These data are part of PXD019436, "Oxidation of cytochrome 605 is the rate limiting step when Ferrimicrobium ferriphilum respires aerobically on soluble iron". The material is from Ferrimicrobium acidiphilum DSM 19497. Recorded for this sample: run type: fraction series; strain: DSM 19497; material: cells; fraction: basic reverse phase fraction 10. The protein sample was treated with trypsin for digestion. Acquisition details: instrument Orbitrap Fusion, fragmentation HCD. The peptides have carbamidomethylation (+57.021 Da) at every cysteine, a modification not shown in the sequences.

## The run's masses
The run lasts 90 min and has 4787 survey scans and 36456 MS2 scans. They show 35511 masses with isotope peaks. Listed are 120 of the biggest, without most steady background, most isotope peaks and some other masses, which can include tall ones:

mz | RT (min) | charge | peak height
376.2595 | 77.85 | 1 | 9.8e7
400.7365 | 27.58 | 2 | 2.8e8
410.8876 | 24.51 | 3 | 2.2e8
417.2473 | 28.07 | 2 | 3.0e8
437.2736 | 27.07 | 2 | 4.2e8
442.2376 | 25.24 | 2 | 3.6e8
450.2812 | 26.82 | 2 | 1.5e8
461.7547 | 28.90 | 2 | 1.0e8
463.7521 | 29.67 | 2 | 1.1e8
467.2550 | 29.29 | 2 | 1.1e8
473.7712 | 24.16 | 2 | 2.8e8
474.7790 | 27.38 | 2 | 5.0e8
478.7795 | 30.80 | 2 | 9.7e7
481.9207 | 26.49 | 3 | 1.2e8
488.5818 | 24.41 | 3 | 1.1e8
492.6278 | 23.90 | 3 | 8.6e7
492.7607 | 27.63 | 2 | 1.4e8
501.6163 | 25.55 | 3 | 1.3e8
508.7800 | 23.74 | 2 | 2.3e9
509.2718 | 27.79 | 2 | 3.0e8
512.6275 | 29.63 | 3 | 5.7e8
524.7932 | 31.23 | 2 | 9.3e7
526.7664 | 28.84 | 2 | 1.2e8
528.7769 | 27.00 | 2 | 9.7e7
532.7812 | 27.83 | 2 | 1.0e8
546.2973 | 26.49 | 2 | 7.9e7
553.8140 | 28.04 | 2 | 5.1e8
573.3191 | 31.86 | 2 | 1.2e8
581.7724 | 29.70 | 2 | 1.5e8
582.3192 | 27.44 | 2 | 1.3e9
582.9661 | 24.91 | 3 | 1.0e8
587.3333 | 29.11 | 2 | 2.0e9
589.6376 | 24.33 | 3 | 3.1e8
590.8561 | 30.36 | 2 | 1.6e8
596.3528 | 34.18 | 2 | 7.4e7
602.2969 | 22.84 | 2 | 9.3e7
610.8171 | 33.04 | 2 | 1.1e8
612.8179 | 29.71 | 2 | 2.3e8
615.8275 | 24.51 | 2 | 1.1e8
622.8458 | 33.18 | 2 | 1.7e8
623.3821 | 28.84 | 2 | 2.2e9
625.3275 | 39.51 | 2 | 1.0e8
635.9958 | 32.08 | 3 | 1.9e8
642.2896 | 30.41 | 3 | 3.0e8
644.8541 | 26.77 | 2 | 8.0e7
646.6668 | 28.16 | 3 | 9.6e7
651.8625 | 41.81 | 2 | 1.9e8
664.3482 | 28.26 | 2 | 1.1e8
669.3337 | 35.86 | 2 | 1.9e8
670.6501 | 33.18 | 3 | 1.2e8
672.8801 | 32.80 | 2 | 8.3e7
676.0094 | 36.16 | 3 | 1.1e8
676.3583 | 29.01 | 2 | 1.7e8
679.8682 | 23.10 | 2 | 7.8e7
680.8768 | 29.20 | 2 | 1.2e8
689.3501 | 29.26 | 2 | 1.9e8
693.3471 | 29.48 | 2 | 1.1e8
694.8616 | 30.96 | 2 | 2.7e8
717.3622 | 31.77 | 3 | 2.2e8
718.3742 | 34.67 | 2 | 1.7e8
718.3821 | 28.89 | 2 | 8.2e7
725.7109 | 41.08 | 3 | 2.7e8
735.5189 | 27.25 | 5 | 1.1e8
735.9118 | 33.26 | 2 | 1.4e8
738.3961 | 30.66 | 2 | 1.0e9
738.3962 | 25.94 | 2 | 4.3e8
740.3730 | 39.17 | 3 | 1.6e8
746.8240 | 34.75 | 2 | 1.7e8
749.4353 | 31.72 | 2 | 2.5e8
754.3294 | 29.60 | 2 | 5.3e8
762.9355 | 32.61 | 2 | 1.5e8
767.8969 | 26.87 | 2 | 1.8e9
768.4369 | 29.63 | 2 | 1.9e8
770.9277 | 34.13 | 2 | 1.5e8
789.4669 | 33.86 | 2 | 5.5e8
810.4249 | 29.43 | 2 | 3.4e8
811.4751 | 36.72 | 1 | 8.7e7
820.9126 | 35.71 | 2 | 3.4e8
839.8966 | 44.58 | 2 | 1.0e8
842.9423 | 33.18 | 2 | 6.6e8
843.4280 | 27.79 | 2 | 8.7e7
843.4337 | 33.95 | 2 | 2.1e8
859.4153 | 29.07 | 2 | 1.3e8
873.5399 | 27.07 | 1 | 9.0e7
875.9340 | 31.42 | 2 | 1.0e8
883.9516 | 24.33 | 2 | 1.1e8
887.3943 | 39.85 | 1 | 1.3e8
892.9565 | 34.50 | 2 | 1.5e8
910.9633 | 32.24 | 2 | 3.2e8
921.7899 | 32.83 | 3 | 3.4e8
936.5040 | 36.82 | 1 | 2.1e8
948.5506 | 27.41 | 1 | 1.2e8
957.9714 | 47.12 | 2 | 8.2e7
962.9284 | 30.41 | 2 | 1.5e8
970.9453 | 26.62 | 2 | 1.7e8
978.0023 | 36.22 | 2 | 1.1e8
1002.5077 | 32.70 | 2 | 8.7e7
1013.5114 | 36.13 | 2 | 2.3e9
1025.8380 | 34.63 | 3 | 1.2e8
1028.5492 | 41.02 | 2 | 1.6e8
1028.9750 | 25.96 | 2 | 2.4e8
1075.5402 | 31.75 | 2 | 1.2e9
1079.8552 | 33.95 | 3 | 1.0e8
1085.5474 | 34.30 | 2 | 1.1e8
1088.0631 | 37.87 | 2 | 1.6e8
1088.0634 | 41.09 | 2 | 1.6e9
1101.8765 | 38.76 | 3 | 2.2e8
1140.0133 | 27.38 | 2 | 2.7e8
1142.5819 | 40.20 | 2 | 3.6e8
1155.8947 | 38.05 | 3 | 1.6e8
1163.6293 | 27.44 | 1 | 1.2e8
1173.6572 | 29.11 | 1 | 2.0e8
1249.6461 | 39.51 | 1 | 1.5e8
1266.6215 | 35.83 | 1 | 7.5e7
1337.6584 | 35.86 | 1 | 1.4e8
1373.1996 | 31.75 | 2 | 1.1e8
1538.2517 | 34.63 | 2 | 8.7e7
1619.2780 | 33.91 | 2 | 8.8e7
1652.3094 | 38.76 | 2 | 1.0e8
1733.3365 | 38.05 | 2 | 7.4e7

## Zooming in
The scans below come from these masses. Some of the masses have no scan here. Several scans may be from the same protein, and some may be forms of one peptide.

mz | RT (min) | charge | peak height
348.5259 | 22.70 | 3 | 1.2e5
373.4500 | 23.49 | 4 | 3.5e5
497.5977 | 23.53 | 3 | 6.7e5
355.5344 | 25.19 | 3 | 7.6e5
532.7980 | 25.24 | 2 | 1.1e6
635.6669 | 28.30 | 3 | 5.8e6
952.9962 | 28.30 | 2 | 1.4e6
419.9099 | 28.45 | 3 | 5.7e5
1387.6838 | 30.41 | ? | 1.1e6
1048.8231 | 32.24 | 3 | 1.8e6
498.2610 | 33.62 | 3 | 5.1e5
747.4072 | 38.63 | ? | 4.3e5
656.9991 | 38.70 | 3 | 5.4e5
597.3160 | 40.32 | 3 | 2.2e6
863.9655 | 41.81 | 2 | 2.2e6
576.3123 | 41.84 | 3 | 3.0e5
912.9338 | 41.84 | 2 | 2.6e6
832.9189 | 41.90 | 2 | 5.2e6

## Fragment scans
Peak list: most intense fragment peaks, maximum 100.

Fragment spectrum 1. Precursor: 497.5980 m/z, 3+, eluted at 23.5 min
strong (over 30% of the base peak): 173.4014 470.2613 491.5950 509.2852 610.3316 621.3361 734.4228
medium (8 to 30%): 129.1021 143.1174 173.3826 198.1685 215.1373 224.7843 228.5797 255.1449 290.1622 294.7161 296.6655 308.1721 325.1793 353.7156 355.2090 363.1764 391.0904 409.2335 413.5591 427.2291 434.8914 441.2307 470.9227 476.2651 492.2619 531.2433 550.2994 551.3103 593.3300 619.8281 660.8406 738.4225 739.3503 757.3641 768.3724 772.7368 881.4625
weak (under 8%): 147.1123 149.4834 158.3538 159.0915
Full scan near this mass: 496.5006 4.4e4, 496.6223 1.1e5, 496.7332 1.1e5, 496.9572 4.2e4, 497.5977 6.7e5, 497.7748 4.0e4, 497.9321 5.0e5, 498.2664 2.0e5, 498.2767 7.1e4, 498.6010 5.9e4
Peaks accounted for:
  129.1021 y1-H2O
  143.1174 a2
  147.1123 y1
  255.1449 y5++
  290.1622 b3-H2O
  296.6655 y6-H2O++
  308.1721 b3
  355.2090 y3
  363.1764 internal PGHA
  441.2307 b8++
  476.2651 p-CH4SO+++
  491.5950 p-H2O+++
  492.2619 y5-NH3
  509.2852 y5
  550.2994 b5
  610.3316 y6
  621.3361 b6
  660.8406 y12++
  734.4228 b7
  739.3503 y7-H2O
  757.3641 y7
  881.4625 b8
Rank 1: GLHLEALM(ox)TPGHAK (prob. 0.99)
From: Hydroxyacylglutathione hydrolase (gloB1, A0A0D8FVL8)

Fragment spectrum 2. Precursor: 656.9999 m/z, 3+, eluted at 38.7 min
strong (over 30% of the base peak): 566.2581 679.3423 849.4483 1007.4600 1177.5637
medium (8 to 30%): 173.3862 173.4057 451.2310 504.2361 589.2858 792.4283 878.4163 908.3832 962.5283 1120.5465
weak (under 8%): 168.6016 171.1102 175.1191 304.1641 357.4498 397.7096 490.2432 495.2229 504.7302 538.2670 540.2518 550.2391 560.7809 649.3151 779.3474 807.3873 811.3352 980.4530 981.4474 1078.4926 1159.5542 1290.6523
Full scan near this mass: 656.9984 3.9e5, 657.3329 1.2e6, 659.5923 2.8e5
Peaks accounted for:
  175.1191 y1
  304.1641 y2
  451.2310 y3
  495.2229 b9-H2O++
  504.2361 b9++
  550.2391 internal PHWE
  560.7809 b10++
  566.2581 y4
  589.2858 b11++
  649.3151 b5
  679.3423 y5
  792.4283 y6
  807.3873 b7
  849.4483 y7
  878.4163 b8
  962.5283 y8
  1007.4600 b9
  1120.5465 b10
  1159.5542 b11-H2O
  1177.5637 b11
  1290.6523 b12
Rank 1: VPHWETGAELGILDFER (prob. 0.99)
From: Serine--tRNA ligase (serS, A0A0D8FR43)

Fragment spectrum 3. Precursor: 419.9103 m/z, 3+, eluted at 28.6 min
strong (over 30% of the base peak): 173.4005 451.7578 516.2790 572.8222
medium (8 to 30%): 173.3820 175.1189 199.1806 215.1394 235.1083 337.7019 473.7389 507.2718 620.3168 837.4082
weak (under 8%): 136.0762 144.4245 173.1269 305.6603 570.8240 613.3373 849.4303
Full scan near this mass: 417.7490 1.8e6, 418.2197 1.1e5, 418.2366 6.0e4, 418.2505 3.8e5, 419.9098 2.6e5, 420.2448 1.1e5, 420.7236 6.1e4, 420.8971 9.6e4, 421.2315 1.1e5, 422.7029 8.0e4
Peaks accounted for:
  175.1189 y1
  199.1806 a2
  337.7019 y5++
  451.7578 y7++
  507.2718 y8-H2O++
  516.2790 y8++
  572.8222 y9++
Rank 1: LLELDTELRR (prob. 0.99)
From: Serine--tRNA ligase (serS, A0A0D8FR43)

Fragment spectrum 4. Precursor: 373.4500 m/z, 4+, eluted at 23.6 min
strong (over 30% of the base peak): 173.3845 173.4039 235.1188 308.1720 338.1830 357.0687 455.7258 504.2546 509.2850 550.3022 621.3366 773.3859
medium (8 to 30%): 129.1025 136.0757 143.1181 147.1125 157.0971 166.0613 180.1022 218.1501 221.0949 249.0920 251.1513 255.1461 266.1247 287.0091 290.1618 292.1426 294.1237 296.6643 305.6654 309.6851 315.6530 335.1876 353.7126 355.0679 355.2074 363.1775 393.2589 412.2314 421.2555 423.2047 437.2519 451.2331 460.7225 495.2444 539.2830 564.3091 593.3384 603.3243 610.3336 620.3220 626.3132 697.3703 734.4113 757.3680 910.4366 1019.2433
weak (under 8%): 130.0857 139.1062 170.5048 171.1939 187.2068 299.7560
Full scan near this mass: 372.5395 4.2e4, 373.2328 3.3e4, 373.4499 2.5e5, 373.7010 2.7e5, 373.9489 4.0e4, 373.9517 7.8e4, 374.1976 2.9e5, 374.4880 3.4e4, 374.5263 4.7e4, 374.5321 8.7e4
The same neutral mass as scan 1, in a different charge state and at about the same time. Shared peaks include that scan's b6, b7, y1, y3, y5, y5++, y6 and y7.
Peaks accounted for:
  129.1025 y1-H2O
  130.0857 y1-NH3
  143.1181 a2
  147.1125 y1
  218.1501 y2
  255.1461 y5++
  266.1247 internal GHA
  290.1618 b3-H2O
  292.1426 internal PGH
  296.6643 y6-H2O++
  305.6654 y6++
  308.1720 b3
  338.1830 y3-NH3
  355.2074 y3
  363.1775 internal PGHA
  393.2589 a4
  412.2314 y4
  421.2555 b4
  451.2331 internal HLEA
  509.2850 y5
  550.3022 b5
  593.3384 a6
  603.3243 b6-H2O
  610.3336 y6
  621.3366 b6
  734.4113 b7
  757.3680 y7
Rank 1: GLHLEALM(ox)TPGHAK (prob. 0.99)
From: Hydroxyacylglutathione hydrolase (gloB1, A0A0D8FVL8)

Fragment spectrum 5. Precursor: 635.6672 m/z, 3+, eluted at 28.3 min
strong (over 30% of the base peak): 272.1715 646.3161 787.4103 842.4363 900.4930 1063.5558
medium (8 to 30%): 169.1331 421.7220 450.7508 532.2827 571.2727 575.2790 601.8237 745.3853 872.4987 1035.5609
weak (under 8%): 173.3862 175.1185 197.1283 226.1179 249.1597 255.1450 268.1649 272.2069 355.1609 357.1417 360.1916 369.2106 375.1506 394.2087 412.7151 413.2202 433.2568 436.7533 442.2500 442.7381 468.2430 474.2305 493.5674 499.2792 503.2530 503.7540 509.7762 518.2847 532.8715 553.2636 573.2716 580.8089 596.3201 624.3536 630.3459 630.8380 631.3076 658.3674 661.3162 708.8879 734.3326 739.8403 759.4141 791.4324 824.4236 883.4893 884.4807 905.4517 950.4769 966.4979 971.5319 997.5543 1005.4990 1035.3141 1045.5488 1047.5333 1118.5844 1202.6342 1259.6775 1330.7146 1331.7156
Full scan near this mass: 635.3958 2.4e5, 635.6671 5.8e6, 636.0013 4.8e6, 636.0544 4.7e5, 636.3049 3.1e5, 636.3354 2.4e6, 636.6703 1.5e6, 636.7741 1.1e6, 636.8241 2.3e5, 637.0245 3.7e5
Peaks accounted for:
  169.1331 internal PV-CO
  175.1185 y1
  197.1283 internal PV
  226.1179 internal PGA
  249.1597 a2
  255.1450 y2-NH3
  268.1649 internal PVA
  272.1715 y2
  355.1609 internal PGAE
  360.1916 internal YPV
  369.2106 internal PVAT
  375.1506 internal ATSD
  394.2087 b7++
  412.7151 y8-H2O++
  413.2202 y8-H2O++ isotope
  421.7220 y8++
  433.2568 b3
  450.7508 b8++
  468.2430 internal PGAEL
  474.2305 y4
  503.2530 y9++
  503.7540 y9++ isotope
  532.2827 b9++
  571.2727 internal PVATSD
  575.2790 y5
  580.8089 b10++
  630.3459 b11++
  631.3076 internal PGAELY
  646.3161 y6
  658.3674 b6
  745.3853 y7
  759.4141 a7
  787.4103 b7
  824.4236 y8-H2O
  842.4363 y8
  872.4987 a8
  900.4930 b8
  1005.4990 y9
  1035.5609 a9
  1045.5488 b9-H2O
  1063.5558 b9
  1118.5844 y10
  1259.6775 b11
  1330.7146 b12
  1331.7156 b12 isotope
Rank 1: YLRPGAELYPVATSDPR (prob. 0.99)
From: Endo-beta-1,6-galactanase-like domain-containing protein (FEAC_11980, A0A0D8FXS2)

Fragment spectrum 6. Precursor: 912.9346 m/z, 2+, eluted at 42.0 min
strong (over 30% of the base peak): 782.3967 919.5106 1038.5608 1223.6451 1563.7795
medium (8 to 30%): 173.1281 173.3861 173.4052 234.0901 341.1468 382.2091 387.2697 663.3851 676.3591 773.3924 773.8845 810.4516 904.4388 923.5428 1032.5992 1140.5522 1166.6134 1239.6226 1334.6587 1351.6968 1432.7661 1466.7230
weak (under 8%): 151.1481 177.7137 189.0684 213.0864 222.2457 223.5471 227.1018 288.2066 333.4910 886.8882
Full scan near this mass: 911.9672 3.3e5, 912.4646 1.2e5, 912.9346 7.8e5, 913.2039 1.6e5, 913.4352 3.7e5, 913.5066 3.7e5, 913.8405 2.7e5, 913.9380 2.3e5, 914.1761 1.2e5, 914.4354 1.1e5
Peaks accounted for:
  213.0864 internal PD
  234.0901 a2
  288.2066 y2
  341.1468 internal PDQ
  387.2697 y3
  663.3851 y5
  676.3591 y11++
  773.3924 y13-H2O++
  773.8845 y13-NH3++
  782.3967 y13++
  810.4516 y6
  923.5428 y7
  1038.5608 y8
  1166.6134 y9
  1223.6451 y10
  1334.6587 y11-NH3
  1351.6968 y11
  1466.7230 y12
  1563.7795 y13
Rank 1: CTPDQGQDLFFEVLR (prob. 0.99)
From: Serine--tRNA ligase (serS, A0A0D8FR43)

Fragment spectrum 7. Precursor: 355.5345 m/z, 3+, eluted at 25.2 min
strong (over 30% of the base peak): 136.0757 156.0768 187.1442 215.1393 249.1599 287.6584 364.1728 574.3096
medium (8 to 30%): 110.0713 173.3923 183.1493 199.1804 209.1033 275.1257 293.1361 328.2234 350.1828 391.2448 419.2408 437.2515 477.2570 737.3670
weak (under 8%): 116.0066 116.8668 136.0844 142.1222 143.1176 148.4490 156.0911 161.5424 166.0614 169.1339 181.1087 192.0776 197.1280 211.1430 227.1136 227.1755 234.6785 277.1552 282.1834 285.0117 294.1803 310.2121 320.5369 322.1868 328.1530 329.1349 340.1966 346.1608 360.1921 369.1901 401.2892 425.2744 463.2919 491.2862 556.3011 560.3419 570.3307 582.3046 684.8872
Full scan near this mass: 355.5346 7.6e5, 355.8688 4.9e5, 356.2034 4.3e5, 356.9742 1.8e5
Peaks accounted for:
  110.0713 imm(H)
  136.0757 imm(Y)
  156.0768 y1
  181.1087 internal AH-CO
  183.1493 internal PI-CO
  187.1442 a2
  197.1280 b2-H2O
  199.1804 internal LI-CO
  209.1033 internal AH
  211.1430 internal PI
  215.1393 b2
  227.1755 internal LI
  249.1599 internal IY-CO
  275.1257 y2-H2O
  277.1552 internal IY
  282.1834 internal PIA
  287.6584 y5++
  293.1361 y2
  310.2121 b3-H2O
  322.1868 internal IAH
  328.2234 b3
  346.1608 y3-H2O
  364.1728 y3
  369.1901 y6++
  419.2408 internal PIAH
  463.2919 a4
  477.2570 y4
  491.2862 b4
  570.3307 b5-H2O
  574.3096 y5
  737.3670 y6
Rank 1: TLIYPIAHH (prob. 0.99)
From: Small ribosomal subunit protein bS6 (rpsF, A0A0D8FV68)

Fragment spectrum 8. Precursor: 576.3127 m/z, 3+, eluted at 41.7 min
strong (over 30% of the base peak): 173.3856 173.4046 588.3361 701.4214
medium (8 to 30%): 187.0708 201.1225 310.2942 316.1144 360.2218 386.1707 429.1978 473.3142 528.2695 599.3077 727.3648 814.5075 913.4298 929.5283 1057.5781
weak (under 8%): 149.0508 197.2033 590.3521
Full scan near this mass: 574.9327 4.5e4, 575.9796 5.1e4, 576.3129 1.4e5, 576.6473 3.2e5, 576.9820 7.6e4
Peaks accounted for:
  187.0708 b2
  316.1144 b3
  360.2218 y4
  429.1978 b4
  473.3142 y5
  528.2695 b5
  588.3361 y6
  599.3077 b6
  701.4214 y7
  727.3648 b8
  814.5075 y8
  913.4298 b10
  929.5283 y9
  1057.5781 y11
Rank 1: ADELVAAGADILDIGGVK (prob. 0.99)
From: Dihydropteroate synthase (folP2, A0A0D8FU35)

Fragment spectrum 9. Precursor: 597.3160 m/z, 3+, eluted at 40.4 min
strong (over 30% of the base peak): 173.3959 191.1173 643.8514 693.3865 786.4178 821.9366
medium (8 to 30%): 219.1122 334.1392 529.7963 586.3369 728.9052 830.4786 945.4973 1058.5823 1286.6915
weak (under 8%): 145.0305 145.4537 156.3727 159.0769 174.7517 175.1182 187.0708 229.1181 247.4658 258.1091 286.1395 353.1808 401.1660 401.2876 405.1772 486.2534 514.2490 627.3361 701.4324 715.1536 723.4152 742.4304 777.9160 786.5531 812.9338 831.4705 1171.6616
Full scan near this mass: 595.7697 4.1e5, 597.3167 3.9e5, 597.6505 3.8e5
Peaks accounted for:
  159.0769 internal AN(deam)-CO
  175.1182 y1
  187.0708 internal AN(deam)
  191.1173 a2
  219.1122 b2
  229.1181 internal DI
  258.1091 internal AN(deam)A
  286.1395 internal N(deam)AV
  334.1392 b3
  401.1660 internal N(deam)AVD
  401.2876 y3
  405.1772 b4
  529.7963 y9++
  586.3369 y10++
  643.8514 y11++
  693.3865 y12++
  701.4324 y6
  728.9052 y13++
  786.4178 y14++
  812.9338 y15-H2O++
  821.9366 y15++
  830.4786 y7
  945.4973 y8
  1058.5823 y9
  1171.6616 y10
  1286.6915 y11
Rank 1: FAN(deam)AVDILDEGKDLLR (prob. 0.99)
From: Hydroxyacylglutathione hydrolase (gloB1, A0A0D8FVL8)

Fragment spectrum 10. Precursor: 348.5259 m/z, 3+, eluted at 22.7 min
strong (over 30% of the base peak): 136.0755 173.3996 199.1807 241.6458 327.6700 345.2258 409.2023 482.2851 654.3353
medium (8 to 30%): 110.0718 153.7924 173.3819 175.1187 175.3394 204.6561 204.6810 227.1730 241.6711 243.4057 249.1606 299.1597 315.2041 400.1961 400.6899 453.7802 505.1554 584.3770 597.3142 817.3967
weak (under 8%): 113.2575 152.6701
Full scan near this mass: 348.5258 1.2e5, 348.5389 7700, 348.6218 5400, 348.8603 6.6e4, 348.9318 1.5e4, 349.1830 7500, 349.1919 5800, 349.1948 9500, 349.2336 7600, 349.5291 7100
Peaks accounted for:
  110.0718 imm(H)
  136.0755 imm(Y)
  175.1187 y1
  199.1807 a2
  227.1730 b2
  241.6458 y4++
  299.1597 y5++
  327.6700 y6++
  345.2258 y3
  400.6899 y7-NH3++
  409.2023 y7++
  482.2851 y4
  597.3142 y5
  654.3353 y6
  817.3967 y7
Rank 1: LLYGN(deam)HGLR (prob. 0.99)
From: Endo-beta-1,6-galactanase-like domain-containing protein (FEAC_11980, A0A0D8FXS2)

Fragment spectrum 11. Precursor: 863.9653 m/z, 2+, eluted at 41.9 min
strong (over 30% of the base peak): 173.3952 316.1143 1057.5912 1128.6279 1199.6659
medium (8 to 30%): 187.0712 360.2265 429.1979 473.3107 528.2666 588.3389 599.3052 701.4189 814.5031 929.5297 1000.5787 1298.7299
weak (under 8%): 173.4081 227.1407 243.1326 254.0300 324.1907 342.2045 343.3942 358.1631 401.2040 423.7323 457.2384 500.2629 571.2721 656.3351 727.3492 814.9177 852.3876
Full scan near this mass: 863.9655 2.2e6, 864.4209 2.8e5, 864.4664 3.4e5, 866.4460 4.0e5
Same neutral mass as scan 8, at another charge and at about the same time. Shared peaks include scan 8's b6, y4, y5, y6, y7, y8, y9 and y11.
Peaks accounted for:
  187.0712 b2
  243.1326 internal EL
  316.1143 b3
  324.1907 internal ELV-H2O
  342.2045 internal ELV
  358.1631 internal DEL
  360.2265 y4
  401.2040 a4
  429.1979 b4
  473.3107 y5
  528.2666 b5
  588.3389 y6
  599.3052 b6
  701.4189 y7
  814.5031 y8
  929.5297 y9
  1000.5787 y10
  1057.5912 y11
  1128.6279 y12
  1199.6659 y13
  1298.7299 y14
Rank 1: ADELVAAGADILDIGGVK (prob. 0.99)
From: Dihydropteroate synthase (folP2, A0A0D8FU35)

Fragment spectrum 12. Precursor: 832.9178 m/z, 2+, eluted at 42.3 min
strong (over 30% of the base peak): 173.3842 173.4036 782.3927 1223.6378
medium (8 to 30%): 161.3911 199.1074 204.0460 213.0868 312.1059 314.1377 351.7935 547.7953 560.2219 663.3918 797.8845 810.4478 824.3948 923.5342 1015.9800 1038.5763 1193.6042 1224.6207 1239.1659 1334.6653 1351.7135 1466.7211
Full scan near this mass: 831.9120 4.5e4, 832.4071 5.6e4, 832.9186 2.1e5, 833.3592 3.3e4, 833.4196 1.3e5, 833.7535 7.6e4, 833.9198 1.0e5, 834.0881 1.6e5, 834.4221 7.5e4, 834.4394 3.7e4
Relative to scan 6, the neutral mass is about 160.03 Da lighter. Shared peaks include scan 6's y5, y6, y7, y8, y10, y11, y12 and y13++.
Peaks accounted for:
  199.1074 b2
  213.0868 internal PD
  314.1377 b3
  663.3918 y5
  782.3927 y13++
  810.4478 y6
  824.3948 p-NH3++
  923.5342 y7
  1038.5763 y8
  1223.6378 y10
  1334.6653 y11-NH3
  1351.7135 y11
  1466.7211 y12
Rank 1: TPDQGQDLFFEVLR (prob. 0.99)
From: Serine--tRNA ligase (serS, A0A0D8FR43)

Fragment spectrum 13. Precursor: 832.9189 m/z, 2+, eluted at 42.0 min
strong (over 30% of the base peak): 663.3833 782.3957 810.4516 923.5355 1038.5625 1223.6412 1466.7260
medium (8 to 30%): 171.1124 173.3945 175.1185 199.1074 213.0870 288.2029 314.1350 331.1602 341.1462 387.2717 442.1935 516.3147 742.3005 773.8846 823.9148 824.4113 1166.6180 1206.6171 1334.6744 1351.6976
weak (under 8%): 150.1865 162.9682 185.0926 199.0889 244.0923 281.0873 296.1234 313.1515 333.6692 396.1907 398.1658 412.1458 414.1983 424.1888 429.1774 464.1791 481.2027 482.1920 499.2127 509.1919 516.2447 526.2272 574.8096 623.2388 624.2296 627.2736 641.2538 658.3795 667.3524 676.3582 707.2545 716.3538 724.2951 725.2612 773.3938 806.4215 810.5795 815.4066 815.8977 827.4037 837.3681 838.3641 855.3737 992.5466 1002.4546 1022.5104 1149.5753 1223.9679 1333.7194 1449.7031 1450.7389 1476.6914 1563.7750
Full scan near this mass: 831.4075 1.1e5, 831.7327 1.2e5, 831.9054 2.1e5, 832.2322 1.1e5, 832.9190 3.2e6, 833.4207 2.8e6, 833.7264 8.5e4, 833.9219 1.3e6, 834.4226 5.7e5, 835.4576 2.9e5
Same precursor as scan 12 and at about the same time. Recurring here: that scan's y5, y6, y7, y8, y10, y11, y12 and y13++.
Peaks accounted for:
  171.1124 a2
  175.1185 y1
  185.0926 internal PD-CO
  199.1074 b2
  213.0870 internal PD
  244.0923 internal DQ
  288.2029 y2
  296.1234 b3-H2O
  314.1350 b3
  341.1462 internal PDQ
  387.2717 y3
  398.1658 internal PDQG
  414.1983 a4
  424.1888 internal FFE
  442.1935 b4
  481.2027 b5-H2O
  482.1920 b5-NH3
  499.2127 b5
  516.3147 y4
  526.2272 internal PDQGQ
  574.8096 y9-H2O++
  627.2736 b6
  641.2538 internal PDQGQD
  663.3833 y5
  667.3524 y11-H2O++
  676.3582 y11++
  724.2951 b7-H2O
  742.3005 b7
  773.3938 y13-H2O++
  773.8846 y13-NH3++
  782.3957 y13++
  810.4516 y6
  823.9148 p-H2O++
  824.4113 p-NH3++
  837.3681 b8-H2O
  838.3641 b8-NH3
  923.5355 y7
  1002.4546 b9
  1038.5625 y8
  1166.6180 y9
  1206.6171 y10-NH3
  1223.6412 y10
  1334.6744 y11-NH3
  1351.6976 y11
  1449.7031 y12-NH3
  1466.7260 y12
  1563.7750 y13
Rank 1: TPDQGQDLFFEVLR (prob. 0.99)
From: Serine--tRNA ligase (serS, A0A0D8FR43)

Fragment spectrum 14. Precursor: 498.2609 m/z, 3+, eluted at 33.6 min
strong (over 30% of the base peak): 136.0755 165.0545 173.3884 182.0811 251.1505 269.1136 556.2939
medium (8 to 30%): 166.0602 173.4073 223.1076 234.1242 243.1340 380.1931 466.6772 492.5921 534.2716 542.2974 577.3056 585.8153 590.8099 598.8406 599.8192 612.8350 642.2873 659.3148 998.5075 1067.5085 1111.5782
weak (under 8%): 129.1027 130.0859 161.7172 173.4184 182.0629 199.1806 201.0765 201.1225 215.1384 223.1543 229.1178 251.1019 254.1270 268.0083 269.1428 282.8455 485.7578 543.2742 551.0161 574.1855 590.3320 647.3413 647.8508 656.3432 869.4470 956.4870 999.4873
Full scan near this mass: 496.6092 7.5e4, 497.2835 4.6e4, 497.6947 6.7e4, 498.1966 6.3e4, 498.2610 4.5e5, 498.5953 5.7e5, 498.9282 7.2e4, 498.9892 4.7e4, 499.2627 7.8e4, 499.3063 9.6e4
Peaks accounted for:
  136.0755 imm(Y)
  182.0811 y1
  201.1225 internal LS
  215.1384 internal EL-CO
  223.1543 a2
  229.1178 internal VE
  243.1340 internal EL
  251.1019 y2-H2O
  251.1505 b2
  269.1136 y2
  380.1931 b3
  556.2939 b9++
  612.8350 b10++
  642.2873 b5
  647.3413 b11-H2O++
  869.4470 b7
  1111.5782 b9
Rank 1: LHEFDKVELLSY (prob. 0.99)
From: Serine--tRNA ligase (serS, A0A0D8FR43)

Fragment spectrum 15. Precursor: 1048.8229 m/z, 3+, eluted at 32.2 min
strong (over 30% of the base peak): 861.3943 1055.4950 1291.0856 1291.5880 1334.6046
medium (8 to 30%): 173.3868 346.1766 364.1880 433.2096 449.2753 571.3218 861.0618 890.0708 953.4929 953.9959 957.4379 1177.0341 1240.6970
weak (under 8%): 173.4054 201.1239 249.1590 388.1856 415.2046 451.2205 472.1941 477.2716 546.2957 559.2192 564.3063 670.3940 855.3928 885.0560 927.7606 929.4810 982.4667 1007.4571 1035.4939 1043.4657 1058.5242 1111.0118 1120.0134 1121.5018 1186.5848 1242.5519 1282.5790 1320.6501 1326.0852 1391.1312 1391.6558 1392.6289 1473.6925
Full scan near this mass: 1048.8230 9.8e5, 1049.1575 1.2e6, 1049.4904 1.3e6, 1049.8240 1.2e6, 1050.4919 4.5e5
Peaks accounted for:
  201.1239 b2
  346.1766 b3-H2O
  364.1880 b3
  449.2753 a4
  451.2205 internal SYIS
  477.2716 b4
  546.2957 b5-H2O
  564.3063 b5
  571.3218 y5
  670.3940 y6
  927.7606 y26+++
  929.4810 y9
  957.4379 y18++
  1035.4939 b9
  1055.4950 y20++
  1058.5242 y10
  1111.0118 y21-H2O++
  1120.0134 y21++
  1177.0341 y22++
  1186.5848 y11
  1242.5519 y23++
  1282.5790 y24-NH3++
  1291.0856 y24++
  1291.5880 y24++ isotope
  1326.0852 y25-NH3++
  1334.6046 y25++
  1391.1312 y26++
  1392.6289 b26++
Rank 1: LSYISPMNEPVGSQASCHQEGMAVPIGER (prob. 0.99)
From: Endo-beta-1,6-galactanase-like domain-containing protein (FEAC_11980, A0A0D8FXS2)

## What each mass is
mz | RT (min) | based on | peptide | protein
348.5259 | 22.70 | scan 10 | LLYGN(deam)HGLR | Endo-beta-1,6-galactanase-like domain-containing protein (A0A0D8FXS2)
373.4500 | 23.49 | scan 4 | GLHLEALM(ox)TPGHAK | gloB1
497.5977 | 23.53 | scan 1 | GLHLEALM(ox)TPGHAK | gloB1
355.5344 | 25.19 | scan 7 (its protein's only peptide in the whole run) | TLIYPIAHH | rpsF (rests on one peptide)
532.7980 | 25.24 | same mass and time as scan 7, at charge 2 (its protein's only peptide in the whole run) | TLIYPIAHH | rpsF (rests on one peptide)
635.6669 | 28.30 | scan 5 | YLRPGAELYPVATSDPR | Endo-beta-1,6-galactanase-like domain-containing protein (A0A0D8FXS2)
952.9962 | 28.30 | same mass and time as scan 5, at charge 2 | YLRPGAELYPVATSDPR | Endo-beta-1,6-galactanase-like domain-containing protein (A0A0D8FXS2)
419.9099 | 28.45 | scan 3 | LLELDTELRR | serS
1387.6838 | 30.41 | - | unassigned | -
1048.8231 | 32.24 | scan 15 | LSYISPMNEPVGSQASCHQEGMAVPIGER | Endo-beta-1,6-galactanase-like domain-containing protein (A0A0D8FXS2)
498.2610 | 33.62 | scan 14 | LHEFDKVELLSY | serS
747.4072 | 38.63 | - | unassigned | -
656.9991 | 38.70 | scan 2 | VPHWETGAELGILDFER | serS
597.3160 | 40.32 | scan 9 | FAN(deam)AVDILDEGKDLLR | gloB1
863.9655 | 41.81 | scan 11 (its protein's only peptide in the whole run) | ADELVAAGADILDIGGVK | folP2 (rests on one peptide)
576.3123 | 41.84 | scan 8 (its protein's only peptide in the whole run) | ADELVAAGADILDIGGVK | folP2 (rests on one peptide)
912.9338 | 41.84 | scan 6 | CTPDQGQDLFFEVLR | serS
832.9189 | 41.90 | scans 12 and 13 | TPDQGQDLFFEVLR | serS

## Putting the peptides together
- Scans 1, 4 and 9: 2 peptides of Hydroxyacylglutathione hydrolase (gloB1, A0A0D8FVL8). These scans cover residues 146-159 and 225-240 of its 311 residues.
- Scans 2, 3, 6, 12, 13 and 14: 5 peptides of Serine--tRNA ligase (serS, A0A0D8FR43). These scans cover residues 31-40, 152-168 and 290-316 of its 447 residues.
- Scans 5, 10 and 15: 3 peptides of Endo-beta-1,6-galactanase-like domain-containing protein (FEAC_11980, A0A0D8FXS2). These scans cover residues 100-108, 212-240 and 425-441 of its 527 residues.